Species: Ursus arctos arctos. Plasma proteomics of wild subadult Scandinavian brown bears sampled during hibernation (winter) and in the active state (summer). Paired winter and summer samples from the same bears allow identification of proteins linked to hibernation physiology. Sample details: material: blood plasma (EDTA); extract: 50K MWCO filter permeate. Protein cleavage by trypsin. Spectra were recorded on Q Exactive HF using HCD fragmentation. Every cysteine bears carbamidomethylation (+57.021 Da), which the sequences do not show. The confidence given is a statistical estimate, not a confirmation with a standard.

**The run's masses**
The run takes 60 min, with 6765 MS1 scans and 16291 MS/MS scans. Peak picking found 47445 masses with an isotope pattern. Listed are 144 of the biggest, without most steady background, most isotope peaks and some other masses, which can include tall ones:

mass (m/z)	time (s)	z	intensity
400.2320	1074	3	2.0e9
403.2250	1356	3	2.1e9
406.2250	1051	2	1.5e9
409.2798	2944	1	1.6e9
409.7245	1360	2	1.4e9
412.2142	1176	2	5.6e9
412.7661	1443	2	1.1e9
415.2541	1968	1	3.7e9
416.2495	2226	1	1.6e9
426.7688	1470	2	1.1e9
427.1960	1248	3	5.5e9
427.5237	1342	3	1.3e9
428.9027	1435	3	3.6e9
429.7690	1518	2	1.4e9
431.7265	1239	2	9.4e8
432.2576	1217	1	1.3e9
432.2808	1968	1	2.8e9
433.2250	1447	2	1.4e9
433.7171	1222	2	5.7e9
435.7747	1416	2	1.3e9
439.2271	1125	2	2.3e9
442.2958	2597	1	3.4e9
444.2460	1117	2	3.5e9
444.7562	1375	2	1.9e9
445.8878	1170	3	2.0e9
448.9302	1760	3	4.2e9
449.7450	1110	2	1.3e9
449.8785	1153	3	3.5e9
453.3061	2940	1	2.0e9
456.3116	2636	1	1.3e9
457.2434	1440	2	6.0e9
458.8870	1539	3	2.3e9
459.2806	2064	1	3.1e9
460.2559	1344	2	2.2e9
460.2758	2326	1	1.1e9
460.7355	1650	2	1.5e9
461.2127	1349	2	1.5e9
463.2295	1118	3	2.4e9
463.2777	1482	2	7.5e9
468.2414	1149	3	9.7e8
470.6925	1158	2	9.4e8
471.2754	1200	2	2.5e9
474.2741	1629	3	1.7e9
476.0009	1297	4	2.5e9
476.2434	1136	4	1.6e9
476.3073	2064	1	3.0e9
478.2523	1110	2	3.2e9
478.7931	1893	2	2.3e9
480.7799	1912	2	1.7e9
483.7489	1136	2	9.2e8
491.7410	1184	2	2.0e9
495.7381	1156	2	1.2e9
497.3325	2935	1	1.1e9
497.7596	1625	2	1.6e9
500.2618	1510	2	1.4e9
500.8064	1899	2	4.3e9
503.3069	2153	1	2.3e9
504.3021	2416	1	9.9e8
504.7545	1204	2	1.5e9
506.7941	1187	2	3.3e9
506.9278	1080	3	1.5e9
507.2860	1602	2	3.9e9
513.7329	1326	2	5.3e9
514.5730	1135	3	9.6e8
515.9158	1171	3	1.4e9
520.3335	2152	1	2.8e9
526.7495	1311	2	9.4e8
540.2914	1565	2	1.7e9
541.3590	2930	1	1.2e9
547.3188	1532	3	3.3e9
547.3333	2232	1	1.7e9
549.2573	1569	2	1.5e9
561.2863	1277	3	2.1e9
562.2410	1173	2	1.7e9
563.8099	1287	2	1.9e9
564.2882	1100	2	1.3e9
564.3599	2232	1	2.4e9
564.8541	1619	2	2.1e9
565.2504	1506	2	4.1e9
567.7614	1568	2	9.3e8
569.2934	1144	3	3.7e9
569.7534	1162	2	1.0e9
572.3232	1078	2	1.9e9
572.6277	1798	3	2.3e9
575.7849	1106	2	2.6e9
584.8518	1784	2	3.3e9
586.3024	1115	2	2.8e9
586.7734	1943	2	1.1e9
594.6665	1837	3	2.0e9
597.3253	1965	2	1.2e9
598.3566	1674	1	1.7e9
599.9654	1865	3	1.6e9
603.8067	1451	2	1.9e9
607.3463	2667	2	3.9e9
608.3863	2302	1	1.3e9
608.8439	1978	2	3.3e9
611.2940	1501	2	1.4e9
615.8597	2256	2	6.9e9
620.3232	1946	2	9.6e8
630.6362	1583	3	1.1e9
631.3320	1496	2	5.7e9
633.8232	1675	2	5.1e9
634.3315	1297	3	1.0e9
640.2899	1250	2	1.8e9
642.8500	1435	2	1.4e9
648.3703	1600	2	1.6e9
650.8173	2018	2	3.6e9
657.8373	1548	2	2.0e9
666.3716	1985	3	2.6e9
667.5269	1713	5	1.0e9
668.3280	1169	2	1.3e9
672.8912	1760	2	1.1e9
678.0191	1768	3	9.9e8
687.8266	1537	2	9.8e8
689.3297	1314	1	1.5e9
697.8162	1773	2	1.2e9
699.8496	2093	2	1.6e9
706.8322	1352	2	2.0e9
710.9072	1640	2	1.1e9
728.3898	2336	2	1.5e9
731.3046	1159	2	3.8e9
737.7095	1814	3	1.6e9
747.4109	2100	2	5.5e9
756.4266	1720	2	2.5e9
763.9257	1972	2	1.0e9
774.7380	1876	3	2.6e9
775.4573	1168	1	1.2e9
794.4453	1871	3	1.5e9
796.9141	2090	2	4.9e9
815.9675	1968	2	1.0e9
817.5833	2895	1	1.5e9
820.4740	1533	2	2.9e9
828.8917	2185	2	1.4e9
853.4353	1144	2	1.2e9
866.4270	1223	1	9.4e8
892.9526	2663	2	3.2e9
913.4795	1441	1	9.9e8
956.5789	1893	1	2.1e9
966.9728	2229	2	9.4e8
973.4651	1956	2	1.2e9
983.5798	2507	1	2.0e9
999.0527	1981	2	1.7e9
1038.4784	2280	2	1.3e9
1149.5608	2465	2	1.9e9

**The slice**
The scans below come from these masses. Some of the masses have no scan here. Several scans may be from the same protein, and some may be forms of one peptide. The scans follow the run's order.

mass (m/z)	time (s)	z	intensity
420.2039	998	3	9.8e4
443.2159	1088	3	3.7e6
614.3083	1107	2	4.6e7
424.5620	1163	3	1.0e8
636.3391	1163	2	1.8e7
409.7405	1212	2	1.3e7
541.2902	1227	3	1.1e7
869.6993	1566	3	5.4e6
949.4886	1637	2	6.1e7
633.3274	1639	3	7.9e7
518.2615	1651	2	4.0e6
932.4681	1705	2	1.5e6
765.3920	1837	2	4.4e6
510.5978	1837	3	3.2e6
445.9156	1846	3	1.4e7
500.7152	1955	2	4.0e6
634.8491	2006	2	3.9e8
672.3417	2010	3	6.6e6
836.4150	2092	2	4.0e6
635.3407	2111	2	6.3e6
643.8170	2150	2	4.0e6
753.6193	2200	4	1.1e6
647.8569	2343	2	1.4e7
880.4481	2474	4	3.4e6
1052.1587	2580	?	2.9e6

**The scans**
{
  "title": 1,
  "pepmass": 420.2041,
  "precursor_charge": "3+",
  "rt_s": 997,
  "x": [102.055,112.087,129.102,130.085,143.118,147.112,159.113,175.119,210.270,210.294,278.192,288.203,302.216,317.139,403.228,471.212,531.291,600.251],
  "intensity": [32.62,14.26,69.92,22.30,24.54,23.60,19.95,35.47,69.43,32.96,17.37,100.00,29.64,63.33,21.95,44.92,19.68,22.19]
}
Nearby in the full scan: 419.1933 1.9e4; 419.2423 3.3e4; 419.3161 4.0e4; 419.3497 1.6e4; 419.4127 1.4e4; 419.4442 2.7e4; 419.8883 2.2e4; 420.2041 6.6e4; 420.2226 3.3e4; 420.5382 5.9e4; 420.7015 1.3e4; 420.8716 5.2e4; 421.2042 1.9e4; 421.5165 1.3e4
Peak labels: {"y1+": 175.119, "y2+": 288.203, "y3+": 403.228, "y4+": 531.291, "b2+": 317.139, "b4+": 471.212, "b5+": 600.251, "immonium E": 102.055, "immonium R-NH3": 112.087}
Interpretation: RCPGEQQDIR
Certainty: almost certain
Competing matches: none found

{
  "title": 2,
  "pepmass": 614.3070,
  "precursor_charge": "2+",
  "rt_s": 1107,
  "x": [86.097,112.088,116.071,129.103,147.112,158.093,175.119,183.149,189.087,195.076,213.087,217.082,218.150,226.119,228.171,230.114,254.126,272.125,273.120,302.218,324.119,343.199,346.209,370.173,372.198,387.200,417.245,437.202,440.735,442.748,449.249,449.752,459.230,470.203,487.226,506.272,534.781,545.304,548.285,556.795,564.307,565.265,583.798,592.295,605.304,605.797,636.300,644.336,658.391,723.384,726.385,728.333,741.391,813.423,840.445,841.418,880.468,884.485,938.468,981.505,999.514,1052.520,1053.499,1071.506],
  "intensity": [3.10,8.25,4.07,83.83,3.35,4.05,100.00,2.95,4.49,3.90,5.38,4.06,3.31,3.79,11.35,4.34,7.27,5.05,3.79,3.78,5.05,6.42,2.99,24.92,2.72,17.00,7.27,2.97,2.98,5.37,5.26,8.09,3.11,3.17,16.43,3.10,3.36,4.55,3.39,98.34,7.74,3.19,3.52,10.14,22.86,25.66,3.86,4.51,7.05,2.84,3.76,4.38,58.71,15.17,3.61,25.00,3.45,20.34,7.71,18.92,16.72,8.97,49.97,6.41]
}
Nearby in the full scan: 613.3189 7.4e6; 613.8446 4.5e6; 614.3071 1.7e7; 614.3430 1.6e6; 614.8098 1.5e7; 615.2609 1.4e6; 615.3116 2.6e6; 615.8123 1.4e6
Peak labels: {"y1+": 175.119, "y3+": 387.200, "y6+": 644.336, "y7+": 741.391, "y8++": 449.249, "y9++": 506.272, "b2+": 217.082, "b4+": 487.226, "b7+": 728.333, "b8+": 841.418, "b9+": 938.468, "b10+": 1053.499, "y1-NH3+": 158.093, "y2-NH3+": 273.120, "y3-NH3+": 370.173, "y7-H2O+": 723.384, "y8-NH3+": 880.468, "y8-NH3++": 440.735, "b4-NH3+": 470.203, "a2+": 189.087, "a4+": 459.230, "a8+": 813.423, "prec-H2O++": 605.304, "prec-NH3++": 605.797, "internal PD": 213.087, "immonium L/I": 86.097, "immonium R-NH3": 112.088}
Interpretation: TDNRPSGIPDR
Certainty: more likely than not
Competing matches: DTNRPSGIPDR (less likely)

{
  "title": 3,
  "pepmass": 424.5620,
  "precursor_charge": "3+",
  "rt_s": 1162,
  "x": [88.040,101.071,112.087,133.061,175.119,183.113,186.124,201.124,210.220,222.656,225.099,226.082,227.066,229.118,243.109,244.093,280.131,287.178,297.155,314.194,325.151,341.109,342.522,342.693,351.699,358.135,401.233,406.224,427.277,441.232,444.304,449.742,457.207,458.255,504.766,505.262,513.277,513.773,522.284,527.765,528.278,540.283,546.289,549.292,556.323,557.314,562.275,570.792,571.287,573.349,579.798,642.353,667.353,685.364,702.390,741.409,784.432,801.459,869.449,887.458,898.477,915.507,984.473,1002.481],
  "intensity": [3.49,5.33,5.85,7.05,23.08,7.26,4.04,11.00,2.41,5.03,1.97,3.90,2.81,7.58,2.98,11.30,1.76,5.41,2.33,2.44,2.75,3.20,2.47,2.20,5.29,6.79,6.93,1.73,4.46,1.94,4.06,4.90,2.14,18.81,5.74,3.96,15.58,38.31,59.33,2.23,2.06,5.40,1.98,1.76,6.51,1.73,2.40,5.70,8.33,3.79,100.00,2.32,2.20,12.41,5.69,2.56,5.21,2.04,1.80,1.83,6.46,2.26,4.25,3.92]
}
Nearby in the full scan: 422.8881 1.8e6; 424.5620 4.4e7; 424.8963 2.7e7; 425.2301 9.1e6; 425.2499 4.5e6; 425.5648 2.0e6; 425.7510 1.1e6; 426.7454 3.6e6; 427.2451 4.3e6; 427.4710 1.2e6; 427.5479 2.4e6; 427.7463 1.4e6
Peak labels: {"y1+": 175.119, "y3+": 444.304, "y3++": 222.656, "y4+": 573.349, "y4++": 287.178, "y5+": 702.390, "y5++": 351.699, "y6+": 801.459, "y6++": 401.233, "y7+": 915.507, "y7++": 458.255, "y8++": 522.284, "y9++": 579.798, "b2+": 229.118, "y2-NH3+": 314.194, "y3-NH3+": 427.277, "y4-NH3+": 556.323, "y5-NH3+": 685.364, "y5-H2O++": 342.693, "y6-NH3+": 784.432, "y7-NH3+": 898.477, "y7-NH3++": 449.742, "y8-H2O++": 513.277, "y8-NH3++": 513.773, "y9-H2O++": 570.792, "y9-NH3++": 571.287, "b9-H2O++": 540.283, "a2+": 201.124, "internal QN": 243.109, "internal DQ": 244.093, "internal DQN": 358.135, "internal DQNV": 457.207, "internal EELR": 528.278, "immonium D": 88.040, "immonium Q": 101.071, "immonium R-NH3": 112.087}
Interpretation: IDQNVEELRR
Certainty: almost certain
Competing matches: none found

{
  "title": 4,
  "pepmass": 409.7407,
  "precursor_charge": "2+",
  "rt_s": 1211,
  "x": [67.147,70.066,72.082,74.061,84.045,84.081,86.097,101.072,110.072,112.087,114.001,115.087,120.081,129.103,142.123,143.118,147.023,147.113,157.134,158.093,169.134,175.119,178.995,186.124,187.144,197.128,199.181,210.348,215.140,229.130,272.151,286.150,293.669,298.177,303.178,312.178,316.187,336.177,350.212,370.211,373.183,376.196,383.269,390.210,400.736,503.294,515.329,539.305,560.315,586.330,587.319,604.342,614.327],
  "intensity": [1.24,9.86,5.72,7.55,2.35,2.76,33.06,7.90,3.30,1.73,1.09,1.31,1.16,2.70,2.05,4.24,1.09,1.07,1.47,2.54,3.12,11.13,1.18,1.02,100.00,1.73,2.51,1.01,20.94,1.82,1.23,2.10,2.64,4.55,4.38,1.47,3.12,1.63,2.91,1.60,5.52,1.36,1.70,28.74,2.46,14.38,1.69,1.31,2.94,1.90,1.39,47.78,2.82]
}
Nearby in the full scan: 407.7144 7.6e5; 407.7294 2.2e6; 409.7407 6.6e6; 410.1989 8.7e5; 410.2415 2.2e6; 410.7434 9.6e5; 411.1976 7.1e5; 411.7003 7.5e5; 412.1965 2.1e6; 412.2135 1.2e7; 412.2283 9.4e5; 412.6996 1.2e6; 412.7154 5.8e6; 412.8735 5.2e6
Peak labels: {"y1+": 175.119, "y3+": 303.178, "y4+": 390.210, "y5+": 503.294, "y6+": 604.342, "b2+": 215.140, "b3+": 316.187, "y1-NH3+": 158.093, "y2-NH3+": 229.130, "y3-NH3+": 286.150, "y4-NH3+": 373.183, "y6-H2O+": 586.330, "y6-NH3+": 587.319, "y6-H2O++": 293.669, "y7-H2O++": 350.212, "b2-H2O+": 197.128, "b3-H2O+": 298.177, "a1+": 74.061, "a2+": 187.144, "prec-H2O++": 400.736, "immonium L/I": 86.097, "immonium R-NH3": 112.087}
Interpretation: TLTISGAR
Certainty: almost certain
Competing matches: none found

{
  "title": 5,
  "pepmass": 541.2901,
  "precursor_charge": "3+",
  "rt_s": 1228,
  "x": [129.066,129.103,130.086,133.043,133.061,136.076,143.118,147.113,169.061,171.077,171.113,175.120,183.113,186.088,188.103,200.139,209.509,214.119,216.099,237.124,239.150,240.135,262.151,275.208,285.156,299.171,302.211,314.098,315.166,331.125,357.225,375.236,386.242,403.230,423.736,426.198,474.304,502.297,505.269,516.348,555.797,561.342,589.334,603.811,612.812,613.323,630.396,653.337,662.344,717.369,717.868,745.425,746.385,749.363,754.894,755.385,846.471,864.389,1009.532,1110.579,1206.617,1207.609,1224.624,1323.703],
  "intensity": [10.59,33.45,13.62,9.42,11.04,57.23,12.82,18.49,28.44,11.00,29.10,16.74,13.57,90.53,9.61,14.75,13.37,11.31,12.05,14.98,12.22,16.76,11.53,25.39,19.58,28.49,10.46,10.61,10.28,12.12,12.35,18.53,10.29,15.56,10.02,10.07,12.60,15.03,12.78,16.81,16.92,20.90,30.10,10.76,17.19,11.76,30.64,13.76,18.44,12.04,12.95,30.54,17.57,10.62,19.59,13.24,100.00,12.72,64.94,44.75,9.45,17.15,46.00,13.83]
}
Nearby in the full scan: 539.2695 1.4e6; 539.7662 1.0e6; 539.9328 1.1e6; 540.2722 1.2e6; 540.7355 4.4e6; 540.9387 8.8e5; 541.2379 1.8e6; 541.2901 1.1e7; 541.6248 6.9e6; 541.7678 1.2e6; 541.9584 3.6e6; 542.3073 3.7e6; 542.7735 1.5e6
Peak labels: {"y1+": 147.113, "y2+": 275.208, "y4+": 516.348, "y5+": 630.396, "y6+": 745.425, "y7+": 846.471, "y7++": 423.736, "y8+": 1009.532, "y8++": 505.269, "y9+": 1110.579, "y9++": 555.797, "y10+": 1224.624, "y10++": 612.812, "y11+": 1323.703, "y11++": 662.344, "y13++": 754.894, "b2+": 171.113, "b3+": 299.171, "b6+": 613.323, "y1-H2O+": 129.103, "y1-NH3+": 130.086, "y3-NH3+": 386.242, "y10-H2O+": 1206.617, "y10-NH3+": 1207.609, "y10-H2O++": 603.811, "y11-H2O++": 653.337, "y12-H2O++": 717.369, "y12-NH3++": 717.868, "y13-NH3++": 746.385, "a2+": 143.118, "internal GQ": 186.088, "internal NT-CO": 188.103, "internal VN": 214.119, "internal NT": 216.099, "internal GQV": 285.156, "internal VNT": 315.166, "internal TDN": 331.125, "immonium Y": 136.076}
Interpretation: IGQVNTYTDNLQKK
Certainty: almost certain
Competing matches: none found

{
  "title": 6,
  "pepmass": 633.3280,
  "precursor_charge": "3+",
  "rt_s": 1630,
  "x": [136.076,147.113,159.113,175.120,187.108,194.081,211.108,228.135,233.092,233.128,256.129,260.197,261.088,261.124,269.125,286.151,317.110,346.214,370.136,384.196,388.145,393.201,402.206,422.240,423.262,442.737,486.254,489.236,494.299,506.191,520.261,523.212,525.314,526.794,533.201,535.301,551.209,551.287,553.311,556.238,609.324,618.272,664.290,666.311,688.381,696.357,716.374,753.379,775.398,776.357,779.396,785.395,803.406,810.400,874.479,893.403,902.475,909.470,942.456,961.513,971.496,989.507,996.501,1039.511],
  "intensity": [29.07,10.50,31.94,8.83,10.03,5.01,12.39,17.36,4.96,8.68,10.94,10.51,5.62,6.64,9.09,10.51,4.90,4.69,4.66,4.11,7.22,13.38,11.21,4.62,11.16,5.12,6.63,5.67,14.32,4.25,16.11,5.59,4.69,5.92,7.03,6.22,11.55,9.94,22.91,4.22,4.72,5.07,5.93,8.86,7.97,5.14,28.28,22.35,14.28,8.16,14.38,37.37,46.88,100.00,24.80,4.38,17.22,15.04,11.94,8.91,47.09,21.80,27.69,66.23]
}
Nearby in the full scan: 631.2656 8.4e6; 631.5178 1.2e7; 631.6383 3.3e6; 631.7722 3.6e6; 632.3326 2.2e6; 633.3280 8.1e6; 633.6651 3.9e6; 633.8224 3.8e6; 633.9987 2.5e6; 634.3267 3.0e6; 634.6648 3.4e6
Peak labels: {"y1+": 147.113, "y2+": 260.197, "y3+": 423.262, "y4+": 494.299, "y5+": 609.324, "y6+": 696.357, "y7+": 753.379, "y8+": 810.400, "y9+": 909.470, "y10+": 996.501, "b2+": 286.151, "b5+": 553.311, "b6+": 716.374, "b7+": 803.406, "b7++": 402.206, "b8+": 902.475, "b9+": 989.507, "b2-NH3+": 269.125, "b5-H2O+": 535.301, "b7-H2O+": 785.395, "b7-H2O++": 393.201, "b8-H2O++": 442.737, "b9-H2O+": 971.496, "b9-H2O++": 486.254, "a5+": 525.314, "a6+": 688.381, "a8+": 874.479, "a9+": 961.513, "internal SV-CO": 159.113, "internal SV": 187.108, "internal GGSD": 317.110, "immonium Y": 136.076}
Interpretation: ERPGLYSVSVGGSDAYIK
Certainty: almost certain
Competing matches: none found
Likely also present: VQPYLDEFQK, 2+, precursor 633.82. Ions: b2+ 228.135, y3+ 422.240, y4+ 551.287, y5+ 666.311, y6+ 779.396, y7+ 942.456, y8+ 1039.511

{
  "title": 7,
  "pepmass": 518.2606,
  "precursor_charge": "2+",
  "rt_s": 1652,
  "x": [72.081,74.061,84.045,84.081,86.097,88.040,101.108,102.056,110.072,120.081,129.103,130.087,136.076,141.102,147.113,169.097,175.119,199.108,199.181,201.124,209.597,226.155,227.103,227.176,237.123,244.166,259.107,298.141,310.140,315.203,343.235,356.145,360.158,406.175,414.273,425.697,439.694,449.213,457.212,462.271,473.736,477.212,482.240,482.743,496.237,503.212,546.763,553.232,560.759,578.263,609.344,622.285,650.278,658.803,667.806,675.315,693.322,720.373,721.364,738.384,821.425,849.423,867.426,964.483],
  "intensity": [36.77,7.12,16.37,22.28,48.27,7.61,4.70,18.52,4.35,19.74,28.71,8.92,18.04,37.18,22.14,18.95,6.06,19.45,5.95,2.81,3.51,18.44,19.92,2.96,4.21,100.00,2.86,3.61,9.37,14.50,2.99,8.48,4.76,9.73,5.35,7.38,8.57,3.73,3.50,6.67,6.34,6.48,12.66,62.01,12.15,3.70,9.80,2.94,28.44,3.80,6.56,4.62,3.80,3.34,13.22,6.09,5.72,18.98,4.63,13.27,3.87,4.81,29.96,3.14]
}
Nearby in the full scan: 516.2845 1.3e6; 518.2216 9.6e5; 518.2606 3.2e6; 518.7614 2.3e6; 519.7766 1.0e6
Peak labels: {"y1+": 147.113, "y2+": 244.166, "y3+": 315.203, "y4+": 462.271, "y5+": 609.344, "y6+": 738.384, "y7+": 867.426, "y8+": 964.483, "y8++": 482.743, "b2+": 169.097, "b3+": 298.141, "y1-H2O+": 129.103, "y1-NH3+": 130.087, "y2-H2O+": 226.155, "y6-H2O+": 720.373, "y6-NH3+": 721.364, "y7-H2O+": 849.423, "y8-H2O++": 473.736, "a2+": 141.102, "internal PE-CO": 199.108, "internal PE": 227.103, "internal PET(+27.99)": 356.145, "internal PET(+27.99)F": 503.212, "internal ET(+27.99)FF": 553.232, "immonium E-H2O": 84.045, "immonium K-NH3": 84.081, "immonium K": 101.108, "immonium E": 102.056, "immonium F": 120.081}
Interpretation: APET(+27.99)FFAPK
Certainty: highly likely
Competing matches: none found

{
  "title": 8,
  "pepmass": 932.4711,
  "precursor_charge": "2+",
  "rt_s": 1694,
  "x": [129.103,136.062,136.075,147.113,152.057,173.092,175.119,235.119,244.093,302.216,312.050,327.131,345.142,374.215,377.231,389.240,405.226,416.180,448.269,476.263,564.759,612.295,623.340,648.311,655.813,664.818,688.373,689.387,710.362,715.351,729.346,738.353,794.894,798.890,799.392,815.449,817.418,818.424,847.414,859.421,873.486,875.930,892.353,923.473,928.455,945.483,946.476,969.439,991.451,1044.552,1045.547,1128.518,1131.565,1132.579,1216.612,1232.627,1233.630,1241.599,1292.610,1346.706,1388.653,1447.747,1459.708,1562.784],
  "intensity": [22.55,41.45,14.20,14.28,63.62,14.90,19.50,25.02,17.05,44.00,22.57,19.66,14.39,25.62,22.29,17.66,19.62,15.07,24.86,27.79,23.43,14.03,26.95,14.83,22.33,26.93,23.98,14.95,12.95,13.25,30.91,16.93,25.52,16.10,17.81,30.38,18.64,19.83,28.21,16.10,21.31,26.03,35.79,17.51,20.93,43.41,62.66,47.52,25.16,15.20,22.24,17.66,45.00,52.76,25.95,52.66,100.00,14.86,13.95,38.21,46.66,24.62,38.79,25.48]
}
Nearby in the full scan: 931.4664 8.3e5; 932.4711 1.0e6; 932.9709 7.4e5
Peak labels: {"y1+": 147.113, "y3+": 389.240, "y5+": 623.340, "y7+": 873.486, "y10+": 1216.612, "y13+": 1459.708, "y14++": 798.890, "y15++": 847.414, "y16++": 875.930, "b4+": 405.226, "b5+": 476.263, "b7+": 648.311, "b10+": 991.451, "b11+": 1128.518, "b11++": 564.759, "b12+": 1241.599, "b13++": 664.818, "b14++": 738.353, "b15++": 794.894, "b16++": 859.421, "y1-H2O+": 129.103, "b12-H2O++": 612.295, "b13-H2O++": 655.813, "b14-H2O++": 729.346, "a4+": 377.231, "a5+": 448.269, "prec-H2O++": 923.473, "internal AGD": 244.093, "y14++ iso1": 799.392}
Interpretation: LGPHAGDVEDHLSFLEK
Certainty: almost certain
Competing matches: none found

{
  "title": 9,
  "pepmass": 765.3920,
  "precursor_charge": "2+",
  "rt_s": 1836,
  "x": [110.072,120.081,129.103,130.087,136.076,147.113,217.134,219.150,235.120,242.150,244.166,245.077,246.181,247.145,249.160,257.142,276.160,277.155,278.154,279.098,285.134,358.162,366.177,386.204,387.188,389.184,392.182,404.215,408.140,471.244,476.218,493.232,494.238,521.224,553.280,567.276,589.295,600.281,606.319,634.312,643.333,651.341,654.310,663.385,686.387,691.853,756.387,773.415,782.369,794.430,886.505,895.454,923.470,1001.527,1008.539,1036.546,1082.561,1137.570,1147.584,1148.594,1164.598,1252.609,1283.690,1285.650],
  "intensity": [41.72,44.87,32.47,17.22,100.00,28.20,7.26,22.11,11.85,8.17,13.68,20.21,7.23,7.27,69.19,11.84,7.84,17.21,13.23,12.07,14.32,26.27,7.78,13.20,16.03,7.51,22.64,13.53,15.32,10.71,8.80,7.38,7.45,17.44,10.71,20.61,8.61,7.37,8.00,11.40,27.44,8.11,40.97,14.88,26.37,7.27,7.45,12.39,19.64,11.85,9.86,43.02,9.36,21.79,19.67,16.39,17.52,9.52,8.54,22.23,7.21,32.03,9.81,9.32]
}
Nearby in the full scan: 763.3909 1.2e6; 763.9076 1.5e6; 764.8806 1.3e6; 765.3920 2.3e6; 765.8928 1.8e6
Peak labels: {"y1+": 147.113, "y2+": 278.154, "y4+": 553.280, "y7+": 794.430, "y8+": 923.470, "y9+": 1036.546, "y10+": 1164.598, "y11++": 651.341, "b3+": 366.177, "b4+": 494.238, "b11+": 1252.609, "y1-H2O+": 129.103, "y1-NH3+": 130.087, "y3-NH3+": 389.184, "y10-NH3+": 1147.584, "b4-H2O+": 476.218, "prec-H2O++": 756.387, "internal GLA": 242.150, "immonium H": 110.072, "immonium F": 120.081}
Interpretation: LN(+0.98)HQLEGLAFQMK
Certainty: almost certain
Competing matches: none found

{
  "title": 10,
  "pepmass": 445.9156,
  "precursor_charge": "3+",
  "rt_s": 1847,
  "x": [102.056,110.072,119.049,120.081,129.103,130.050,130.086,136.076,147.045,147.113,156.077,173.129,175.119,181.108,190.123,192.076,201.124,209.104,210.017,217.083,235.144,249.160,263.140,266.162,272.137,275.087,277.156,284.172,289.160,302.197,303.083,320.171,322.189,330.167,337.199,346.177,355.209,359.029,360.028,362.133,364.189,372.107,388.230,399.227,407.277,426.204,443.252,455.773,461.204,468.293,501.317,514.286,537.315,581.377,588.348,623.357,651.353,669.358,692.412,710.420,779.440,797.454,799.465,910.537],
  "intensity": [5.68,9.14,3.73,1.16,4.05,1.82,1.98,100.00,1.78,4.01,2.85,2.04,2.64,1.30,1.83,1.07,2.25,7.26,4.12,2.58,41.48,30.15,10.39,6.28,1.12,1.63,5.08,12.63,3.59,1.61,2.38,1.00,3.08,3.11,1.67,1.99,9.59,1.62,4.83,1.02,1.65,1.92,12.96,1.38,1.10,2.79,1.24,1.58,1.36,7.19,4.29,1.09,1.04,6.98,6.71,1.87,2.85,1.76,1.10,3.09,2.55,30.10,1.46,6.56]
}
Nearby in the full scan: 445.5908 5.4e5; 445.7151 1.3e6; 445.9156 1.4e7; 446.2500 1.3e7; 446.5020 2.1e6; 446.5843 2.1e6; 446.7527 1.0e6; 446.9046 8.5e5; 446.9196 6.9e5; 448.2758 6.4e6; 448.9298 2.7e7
Peak labels: {"y1+": 147.113, "y2+": 284.172, "y3+": 355.209, "y4+": 468.293, "y5+": 581.377, "y6+": 710.420, "y7+": 797.454, "y7++": 399.227, "y8+": 910.537, "y8++": 455.773, "b2+": 263.140, "b3+": 426.204, "y1-H2O+": 129.103, "y1-NH3+": 130.086, "y2-H2O+": 266.162, "y3-H2O+": 337.199, "y6-H2O+": 692.412, "y7-H2O+": 779.440, "a2+": 235.144, "internal IS-CO": 173.129, "internal AH-CO": 181.108, "internal IS": 201.124, "internal AH": 209.104, "internal SE": 217.083, "internal YI-CO": 249.160, "internal YI": 277.156, "internal LAH": 322.189, "internal ISE": 330.167, "internal YIS-H2O": 346.177, "internal YIS": 364.189, "internal ISEL": 443.252, "immonium E": 102.056, "immonium H": 110.072, "immonium Y": 136.076}
Interpretation: YVYISELLAHK
Certainty: almost certain
Competing matches: none found

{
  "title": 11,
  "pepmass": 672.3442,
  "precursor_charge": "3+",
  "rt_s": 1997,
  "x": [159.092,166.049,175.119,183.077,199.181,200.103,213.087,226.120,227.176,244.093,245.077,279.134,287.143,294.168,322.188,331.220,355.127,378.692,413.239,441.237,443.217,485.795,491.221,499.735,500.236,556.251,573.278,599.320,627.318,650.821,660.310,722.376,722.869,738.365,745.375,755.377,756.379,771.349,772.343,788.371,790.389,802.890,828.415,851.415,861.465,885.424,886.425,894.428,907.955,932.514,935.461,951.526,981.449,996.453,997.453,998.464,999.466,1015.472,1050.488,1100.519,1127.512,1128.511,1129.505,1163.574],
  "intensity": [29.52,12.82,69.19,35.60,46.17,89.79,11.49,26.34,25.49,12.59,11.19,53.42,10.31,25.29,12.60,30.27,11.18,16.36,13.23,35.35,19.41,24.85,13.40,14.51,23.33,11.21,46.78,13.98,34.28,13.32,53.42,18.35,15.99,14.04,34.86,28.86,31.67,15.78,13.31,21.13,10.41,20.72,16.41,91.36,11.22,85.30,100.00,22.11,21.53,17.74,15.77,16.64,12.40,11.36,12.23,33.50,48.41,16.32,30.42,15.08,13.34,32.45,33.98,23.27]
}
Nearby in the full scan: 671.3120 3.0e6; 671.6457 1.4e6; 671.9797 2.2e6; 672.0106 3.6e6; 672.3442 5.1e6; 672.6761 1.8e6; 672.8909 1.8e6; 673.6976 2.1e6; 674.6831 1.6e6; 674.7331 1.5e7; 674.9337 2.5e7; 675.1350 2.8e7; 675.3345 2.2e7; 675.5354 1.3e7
Peak labels: {"y1+": 175.119, "y2+": 322.188, "y3++": 226.120, "y7+": 935.461, "y8+": 1050.488, "y9+": 1163.574, "y10++": 650.821, "y15++": 894.428, "b2+": 227.176, "y15-H2O++": 885.424, "a2+": 199.181}
Interpretation: LLAELSSHLDQQVEEFR as its M+1 isotope
Certainty: highly likely
Competing matches: none found

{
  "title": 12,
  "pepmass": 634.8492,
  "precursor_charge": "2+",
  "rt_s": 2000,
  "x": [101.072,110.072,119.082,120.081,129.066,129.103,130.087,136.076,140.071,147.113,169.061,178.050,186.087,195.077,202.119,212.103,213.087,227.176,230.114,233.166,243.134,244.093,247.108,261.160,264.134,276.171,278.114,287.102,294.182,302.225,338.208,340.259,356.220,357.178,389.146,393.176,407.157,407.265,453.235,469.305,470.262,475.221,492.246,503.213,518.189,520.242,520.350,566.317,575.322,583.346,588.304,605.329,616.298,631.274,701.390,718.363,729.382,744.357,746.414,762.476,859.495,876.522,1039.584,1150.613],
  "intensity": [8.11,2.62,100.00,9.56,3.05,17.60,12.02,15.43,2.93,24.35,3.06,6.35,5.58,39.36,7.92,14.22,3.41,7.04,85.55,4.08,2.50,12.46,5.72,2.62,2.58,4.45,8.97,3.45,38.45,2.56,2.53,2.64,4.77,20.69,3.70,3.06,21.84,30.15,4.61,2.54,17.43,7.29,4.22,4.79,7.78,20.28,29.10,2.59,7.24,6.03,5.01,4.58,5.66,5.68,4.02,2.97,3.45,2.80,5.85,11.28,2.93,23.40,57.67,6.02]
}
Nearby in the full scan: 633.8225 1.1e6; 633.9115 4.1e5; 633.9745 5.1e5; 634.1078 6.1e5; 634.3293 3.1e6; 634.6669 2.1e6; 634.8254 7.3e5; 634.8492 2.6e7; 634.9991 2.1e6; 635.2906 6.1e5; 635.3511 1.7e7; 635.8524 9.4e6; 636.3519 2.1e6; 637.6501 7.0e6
Peak labels: {"y1+": 147.113, "y2+": 294.182, "y3+": 407.265, "y4+": 520.350, "y6+": 762.476, "y7+": 876.522, "y8+": 1039.584, "b2+": 230.114, "b3+": 393.176, "y1-H2O+": 129.103, "y1-NH3+": 130.087, "y2-H2O+": 276.171, "y7-NH3+": 859.495, "y9-NH3+": 1150.613, "y9-H2O++": 575.322, "b2-H2O+": 212.103, "b2-NH3+": 213.087, "a2+": 202.119, "internal IL": 227.176, "internal LF-CO": 233.166, "internal EI": 243.134, "internal NE": 244.093, "internal LF": 261.160, "internal YN": 278.114, "internal EIL-H2O": 338.208, "internal ILL": 340.259, "internal EIL": 356.220, "internal NEI": 357.178, "internal YNE-H2O": 389.146, "internal YNE": 407.157, "internal EILL": 469.305, "internal NEIL": 470.262, "internal YNEI": 520.242, "immonium Q": 101.072, "immonium F": 120.081, "immonium Y": 136.076}
Interpretation: TQYNEILLFK
Certainty: almost certain
Competing matches: none found

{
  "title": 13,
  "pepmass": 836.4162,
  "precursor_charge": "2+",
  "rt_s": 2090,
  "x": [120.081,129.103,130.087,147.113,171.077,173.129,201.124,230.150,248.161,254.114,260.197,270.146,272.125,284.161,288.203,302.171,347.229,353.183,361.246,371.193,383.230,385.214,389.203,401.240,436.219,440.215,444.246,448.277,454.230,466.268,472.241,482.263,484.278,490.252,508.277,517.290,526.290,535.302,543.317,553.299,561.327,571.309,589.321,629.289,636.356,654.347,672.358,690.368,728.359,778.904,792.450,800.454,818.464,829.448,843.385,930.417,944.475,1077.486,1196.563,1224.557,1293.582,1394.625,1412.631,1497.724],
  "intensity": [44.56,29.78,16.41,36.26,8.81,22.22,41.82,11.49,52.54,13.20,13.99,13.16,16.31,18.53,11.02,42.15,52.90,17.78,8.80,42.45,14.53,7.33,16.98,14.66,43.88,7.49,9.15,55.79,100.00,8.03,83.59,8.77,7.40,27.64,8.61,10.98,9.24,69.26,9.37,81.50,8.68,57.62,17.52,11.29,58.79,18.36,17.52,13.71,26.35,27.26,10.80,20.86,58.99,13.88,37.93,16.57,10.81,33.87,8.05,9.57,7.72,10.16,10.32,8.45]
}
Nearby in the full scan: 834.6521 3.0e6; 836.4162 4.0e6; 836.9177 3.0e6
Peak labels: {"y1+": 147.113, "y2+": 260.197, "y3+": 361.246, "y4+": 448.277, "y7+": 829.448, "y8+": 944.475, "y13++": 778.904, "b5+": 629.289, "b6+": 728.359, "b7+": 843.385, "b8+": 930.417, "b9+": 1077.486, "b10+": 1224.557, "b12+": 1412.631, "y1-H2O+": 129.103, "y1-NH3+": 130.087, "b11-H2O+": 1293.582, "b12-H2O+": 1394.625, "a2+": 201.124, "a10+": 1196.563, "internal STL-H2O": 284.161, "internal STL": 302.171, "immonium F": 120.081}
Interpretation: DLRDEVN(+0.98)SFFSTLK
Certainty: almost certain
Competing matches: none found

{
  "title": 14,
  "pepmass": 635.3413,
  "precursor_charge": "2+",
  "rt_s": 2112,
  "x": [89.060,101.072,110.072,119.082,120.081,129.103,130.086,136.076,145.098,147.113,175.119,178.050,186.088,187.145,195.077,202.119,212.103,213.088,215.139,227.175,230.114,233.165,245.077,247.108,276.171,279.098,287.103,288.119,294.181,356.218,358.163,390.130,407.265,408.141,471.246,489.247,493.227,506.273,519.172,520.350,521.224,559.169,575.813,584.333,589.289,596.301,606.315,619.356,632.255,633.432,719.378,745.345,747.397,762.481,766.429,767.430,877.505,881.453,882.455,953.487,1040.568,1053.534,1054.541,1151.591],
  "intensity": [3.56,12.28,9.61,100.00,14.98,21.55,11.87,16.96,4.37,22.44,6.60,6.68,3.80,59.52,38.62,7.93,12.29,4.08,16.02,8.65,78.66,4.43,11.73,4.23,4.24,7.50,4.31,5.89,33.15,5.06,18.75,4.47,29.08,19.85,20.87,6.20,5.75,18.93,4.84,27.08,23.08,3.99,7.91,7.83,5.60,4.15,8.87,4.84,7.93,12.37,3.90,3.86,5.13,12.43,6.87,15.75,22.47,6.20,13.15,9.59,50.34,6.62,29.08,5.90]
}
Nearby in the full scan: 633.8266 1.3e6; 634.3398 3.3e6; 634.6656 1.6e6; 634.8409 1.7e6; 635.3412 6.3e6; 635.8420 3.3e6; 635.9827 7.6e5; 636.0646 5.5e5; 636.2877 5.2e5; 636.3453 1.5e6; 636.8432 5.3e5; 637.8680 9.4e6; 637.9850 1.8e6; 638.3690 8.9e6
Compared with scan 12, the neutral mass is about 0.98 Da heavier. Shared peaks include scan 12's b2+, y1+, y2+, y3+, y4+ and y6+. Moved by the same mass: scan 12's y7+ to 877.505, y8+ to 1040.568.
Peak labels: {"y1+": 147.113, "y2+": 294.181, "y3+": 407.265, "y4+": 520.350, "y5+": 633.432, "y6+": 762.481, "y7+": 877.505, "y8+": 1040.568, "b2+": 230.114, "y1-H2O+": 129.103, "y1-NH3+": 130.086, "y2-H2O+": 276.171, "y9-NH3+": 1151.591, "y9-H2O++": 575.813, "b2-H2O+": 212.103, "b2-NH3+": 213.088, "a2+": 202.119, "internal EIL": 356.218, "internal N(+0.98)EI": 358.163, "internal YN(+0.98)E-H2O": 390.130, "internal YN(+0.98)E": 408.141, "internal N(+0.98)EIL": 471.246, "internal YN(+0.98)EI": 521.224, "immonium Q": 101.072, "immonium F": 120.081, "immonium Y": 136.076}
Interpretation: TQYN(+0.98)EILLFK
Certainty: almost certain
Competing matches: none found

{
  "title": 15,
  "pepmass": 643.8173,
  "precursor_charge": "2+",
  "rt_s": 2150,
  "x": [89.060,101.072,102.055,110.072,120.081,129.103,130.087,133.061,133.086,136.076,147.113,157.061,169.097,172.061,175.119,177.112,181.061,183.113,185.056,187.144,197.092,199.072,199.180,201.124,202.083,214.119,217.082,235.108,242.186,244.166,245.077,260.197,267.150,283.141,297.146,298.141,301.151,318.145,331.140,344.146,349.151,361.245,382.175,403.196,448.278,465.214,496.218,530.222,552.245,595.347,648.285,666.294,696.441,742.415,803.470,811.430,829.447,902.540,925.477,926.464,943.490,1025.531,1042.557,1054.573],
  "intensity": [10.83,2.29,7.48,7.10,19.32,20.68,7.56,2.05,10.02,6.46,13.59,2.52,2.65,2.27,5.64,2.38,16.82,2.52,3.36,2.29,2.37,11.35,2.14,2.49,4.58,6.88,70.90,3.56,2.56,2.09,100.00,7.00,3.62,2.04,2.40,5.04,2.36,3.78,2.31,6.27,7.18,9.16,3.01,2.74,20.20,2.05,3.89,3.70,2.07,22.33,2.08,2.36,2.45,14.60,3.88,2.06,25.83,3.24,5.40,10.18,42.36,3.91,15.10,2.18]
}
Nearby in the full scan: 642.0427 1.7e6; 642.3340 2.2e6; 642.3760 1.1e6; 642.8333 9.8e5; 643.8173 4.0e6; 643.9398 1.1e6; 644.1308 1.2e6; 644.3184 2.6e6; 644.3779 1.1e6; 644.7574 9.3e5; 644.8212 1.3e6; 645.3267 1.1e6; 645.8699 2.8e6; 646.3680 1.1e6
Relative to scan 13, the neutral mass is about 385.20 Da lighter. Recurring here: that scan's y1+, y2+, y3+, y4+ and y7+.
Peak labels: {"y1+": 147.113, "y2+": 260.197, "y3+": 361.245, "y4+": 448.278, "y5+": 595.347, "y6+": 742.415, "y7+": 829.447, "y8+": 943.490, "y9+": 1042.557, "b2+": 245.077, "b3+": 344.146, "y1-H2O+": 129.103, "y1-NH3+": 130.087, "y2-H2O+": 242.186, "y7-H2O+": 811.430, "y8-H2O+": 925.477, "y8-NH3+": 926.464, "y9-NH3+": 1025.531, "a2+": 217.082, "internal NS": 202.083, "internal VN": 214.119, "internal SF": 235.108, "internal VNS-H2O": 283.141, "internal VNS": 301.151, "internal NSF-H2O": 331.140, "internal NSF": 349.151, "internal SFF": 382.175, "internal NSFF": 496.218, "immonium E": 102.055, "immonium F": 120.081}
Interpretation: DEVNSFFSTLK
Certainty: almost certain
Competing matches: none found

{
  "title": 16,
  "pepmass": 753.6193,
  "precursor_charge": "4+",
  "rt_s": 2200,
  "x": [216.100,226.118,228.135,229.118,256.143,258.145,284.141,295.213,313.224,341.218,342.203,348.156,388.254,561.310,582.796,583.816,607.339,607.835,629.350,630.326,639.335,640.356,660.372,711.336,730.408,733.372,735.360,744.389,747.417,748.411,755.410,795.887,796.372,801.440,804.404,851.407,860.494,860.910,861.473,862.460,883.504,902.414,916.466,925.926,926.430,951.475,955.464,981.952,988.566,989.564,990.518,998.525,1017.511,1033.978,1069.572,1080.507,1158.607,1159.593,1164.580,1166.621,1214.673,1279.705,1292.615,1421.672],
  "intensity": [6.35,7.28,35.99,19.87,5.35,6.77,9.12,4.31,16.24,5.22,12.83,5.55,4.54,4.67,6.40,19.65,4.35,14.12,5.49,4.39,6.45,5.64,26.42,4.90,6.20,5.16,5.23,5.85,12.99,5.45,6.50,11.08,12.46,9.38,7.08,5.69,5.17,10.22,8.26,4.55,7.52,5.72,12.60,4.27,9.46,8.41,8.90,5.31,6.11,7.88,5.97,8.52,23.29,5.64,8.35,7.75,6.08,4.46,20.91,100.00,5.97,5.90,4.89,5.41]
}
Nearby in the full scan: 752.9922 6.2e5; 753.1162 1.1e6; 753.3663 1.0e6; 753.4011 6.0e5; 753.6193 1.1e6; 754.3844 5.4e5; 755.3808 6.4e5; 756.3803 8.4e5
Peak labels: {"y3+": 388.254, "y6+": 733.372, "y7+": 861.473, "y8+": 990.518, "y13++": 795.887, "y15++": 925.926, "b3+": 313.224, "b6+": 660.372, "b10+": 1158.607, "y2-NH3+": 258.145, "y14-H2O++": 851.407, "b3-H2O+": 295.213, "y15++ iso1": 926.430}
Interpretation: KAIPSYPWSQMEGIEDWEKESELQK as its M+3 isotope
Certainty: highly likely
Competing matches: none found

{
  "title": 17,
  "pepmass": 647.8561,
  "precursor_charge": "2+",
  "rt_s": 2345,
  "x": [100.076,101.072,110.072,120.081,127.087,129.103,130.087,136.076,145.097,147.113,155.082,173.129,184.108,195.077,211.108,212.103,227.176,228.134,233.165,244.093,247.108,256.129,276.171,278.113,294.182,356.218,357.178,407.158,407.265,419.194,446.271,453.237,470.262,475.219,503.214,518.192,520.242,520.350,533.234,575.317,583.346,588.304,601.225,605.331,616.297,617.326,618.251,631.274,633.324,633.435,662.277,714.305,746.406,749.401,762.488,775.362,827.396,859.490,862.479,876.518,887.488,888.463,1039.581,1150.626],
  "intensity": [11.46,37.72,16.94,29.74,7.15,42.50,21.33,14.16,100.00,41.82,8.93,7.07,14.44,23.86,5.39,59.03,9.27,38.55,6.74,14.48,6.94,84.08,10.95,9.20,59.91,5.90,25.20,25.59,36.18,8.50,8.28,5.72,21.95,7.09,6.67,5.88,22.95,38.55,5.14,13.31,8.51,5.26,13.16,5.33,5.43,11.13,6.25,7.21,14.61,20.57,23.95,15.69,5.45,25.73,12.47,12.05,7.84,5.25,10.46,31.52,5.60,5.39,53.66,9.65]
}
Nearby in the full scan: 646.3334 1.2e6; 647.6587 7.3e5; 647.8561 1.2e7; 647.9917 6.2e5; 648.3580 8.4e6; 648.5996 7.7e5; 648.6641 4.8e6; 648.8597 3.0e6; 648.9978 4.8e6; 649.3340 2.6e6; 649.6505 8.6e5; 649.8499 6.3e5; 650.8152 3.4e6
Relative to scan 12, the neutral mass is about 26.01 Da heavier. Shared peaks include that scan's y1+, y2+, y3+, y4+, y7+ and y8+. Moved by the same mass: that scan's b2+ to 256.129, b3+ to 419.194.
Peak labels: {"y1+": 147.113, "y2+": 294.182, "y3+": 407.265, "y4+": 520.350, "y5+": 633.435, "y7+": 876.518, "y8+": 1039.581, "b2+": 256.129, "b3+": 419.194, "b4+": 533.234, "b5+": 662.277, "b6+": 775.362, "y1-H2O+": 129.103, "y1-NH3+": 130.087, "y2-H2O+": 276.171, "y7-NH3+": 859.490, "y9-NH3+": 1150.626, "y9-H2O++": 575.317, "a1+": 100.076, "a2+": 228.134, "internal IL": 227.176, "internal NE": 244.093, "internal YN": 278.113, "internal EIL": 356.218, "internal NEI": 357.178, "internal YNE": 407.158, "internal NEIL": 470.262, "internal YNEI": 520.242, "immonium Q": 101.072, "immonium F": 120.081, "immonium Y": 136.076}
Interpretation: (+26.02)-TQYNEILLFK
Certainty: highly likely
Competing matches: none found

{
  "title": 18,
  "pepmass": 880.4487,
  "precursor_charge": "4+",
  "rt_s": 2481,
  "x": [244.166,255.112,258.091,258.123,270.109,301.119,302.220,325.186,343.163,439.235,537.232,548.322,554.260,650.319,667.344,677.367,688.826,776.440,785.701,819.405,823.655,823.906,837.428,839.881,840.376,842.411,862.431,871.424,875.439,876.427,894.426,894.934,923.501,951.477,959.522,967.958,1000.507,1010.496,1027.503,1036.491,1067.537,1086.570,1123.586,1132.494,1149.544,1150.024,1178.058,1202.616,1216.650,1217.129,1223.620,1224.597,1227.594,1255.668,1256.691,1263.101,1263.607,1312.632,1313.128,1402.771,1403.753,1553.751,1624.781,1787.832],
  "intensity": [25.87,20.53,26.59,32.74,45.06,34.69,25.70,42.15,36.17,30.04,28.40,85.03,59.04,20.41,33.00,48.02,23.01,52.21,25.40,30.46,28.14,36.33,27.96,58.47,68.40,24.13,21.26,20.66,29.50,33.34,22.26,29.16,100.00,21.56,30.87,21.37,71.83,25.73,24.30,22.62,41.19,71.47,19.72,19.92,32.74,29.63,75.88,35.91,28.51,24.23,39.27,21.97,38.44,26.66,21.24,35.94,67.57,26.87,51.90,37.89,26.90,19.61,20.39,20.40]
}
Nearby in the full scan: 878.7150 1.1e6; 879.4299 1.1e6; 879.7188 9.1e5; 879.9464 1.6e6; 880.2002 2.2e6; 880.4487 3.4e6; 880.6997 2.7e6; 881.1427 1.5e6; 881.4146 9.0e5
Peak labels: {"y4+": 548.322, "y5+": 677.367, "y6+": 776.440, "y7+": 923.501, "y8+": 1086.570, "y9+": 1223.620, "y12+": 1553.751, "y13+": 1624.781, "y14+": 1787.832, "y14++": 894.426, "y15++": 967.958, "y16++": 1036.491, "y18++": 1149.544, "y19++": 1178.058, "y19+++": 785.701, "y20++": 1227.594, "y21++": 1263.101, "y21+++": 842.411, "y22++": 1312.632, "y22+++": 875.439, "y24+++": 951.477, "y16-H2O++": 1027.503, "internal LPN": 325.186, "internal LND": 343.163, "internal PNLN": 439.235, "internal PNLND": 554.260, "internal PNLNDI": 667.344, "y14++ iso1": 894.934, "y21++ iso1": 1263.607, "y22++ iso1": 1313.128}
Interpretation: LLPNLNDIVAVGPEHFYATNDHYFVEPYLR as its M+2 isotope
Certainty: highly likely
Competing matches: none found

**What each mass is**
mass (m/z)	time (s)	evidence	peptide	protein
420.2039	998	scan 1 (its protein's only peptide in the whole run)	RCPGEQQDIR	CFP (rests on one peptide)
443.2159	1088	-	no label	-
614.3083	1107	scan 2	TDNRPSGIPDR (uncertain)	Ig-like domain-containing protein (A0A452RK16), if the peptide is right
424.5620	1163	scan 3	IDQNVEELRR	APOA4
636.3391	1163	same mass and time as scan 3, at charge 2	IDQNVEELRR	APOA4
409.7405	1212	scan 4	TLTISGAR	Ig-like domain-containing protein (A0A452RK16)
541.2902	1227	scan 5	IGQVNTYTDNLQKK	APOA4
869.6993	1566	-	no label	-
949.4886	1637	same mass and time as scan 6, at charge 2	ERPGLYSVSVGGSDAYIK	CRP
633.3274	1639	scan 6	ERPGLYSVSVGGSDAYIK	CRP
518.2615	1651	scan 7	APET(+27.99)FFAPK	CRP
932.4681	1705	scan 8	LGPHAGDVEDHLSFLEK	APOA4
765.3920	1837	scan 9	LN(+0.98)HQLEGLAFQMK	APOA4
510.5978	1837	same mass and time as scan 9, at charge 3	LN(+0.98)HQLEGLAFQMK	APOA4
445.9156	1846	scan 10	YVYISELLAHK	PON1
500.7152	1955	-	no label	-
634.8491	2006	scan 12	TQYNEILLFK	CRP
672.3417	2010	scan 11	LLAELSSHLDQQVEEFR as its M+1 isotope	APOA4
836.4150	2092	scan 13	DLRDEVN(+0.98)SFFSTLK	APOA4
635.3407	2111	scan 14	TQYN(+0.98)EILLFK	CRP
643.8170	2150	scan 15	DEVNSFFSTLK	APOA4
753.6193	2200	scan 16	KAIPSYPWSQMEGIEDWEKESELQK as its M+3 isotope	AZGP1
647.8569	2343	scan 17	(+26.02)-TQYNEILLFK	CRP
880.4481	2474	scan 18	LLPNLNDIVAVGPEHFYATNDHYFVEPYLR as its M+2 isotope	PON1
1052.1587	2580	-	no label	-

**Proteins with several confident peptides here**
- Scans 3, 5, 8, 9, 11, 13 and 15: 7 peptides of Apolipoprotein A-IV (APOA4, A0A8M1FT95, Ursus maritimus). These scans cover residues 66-79, 212-221, 234-246, 288-304 and 329-359 of its 382 residues.
- Scans 6, 7, 12, 14 and 17: 3 peptides of Pentraxin family member (CRP, A0A452R8V7, Ursus americanus). These scans cover residues 75-111 of its 223 residues.
- Scans 10 and 18: 2 peptides of Paraoxonase (PON1, A0A452QQ23, Ursus americanus). These scans cover residues 163-192 and 234-244 of its 355 residues.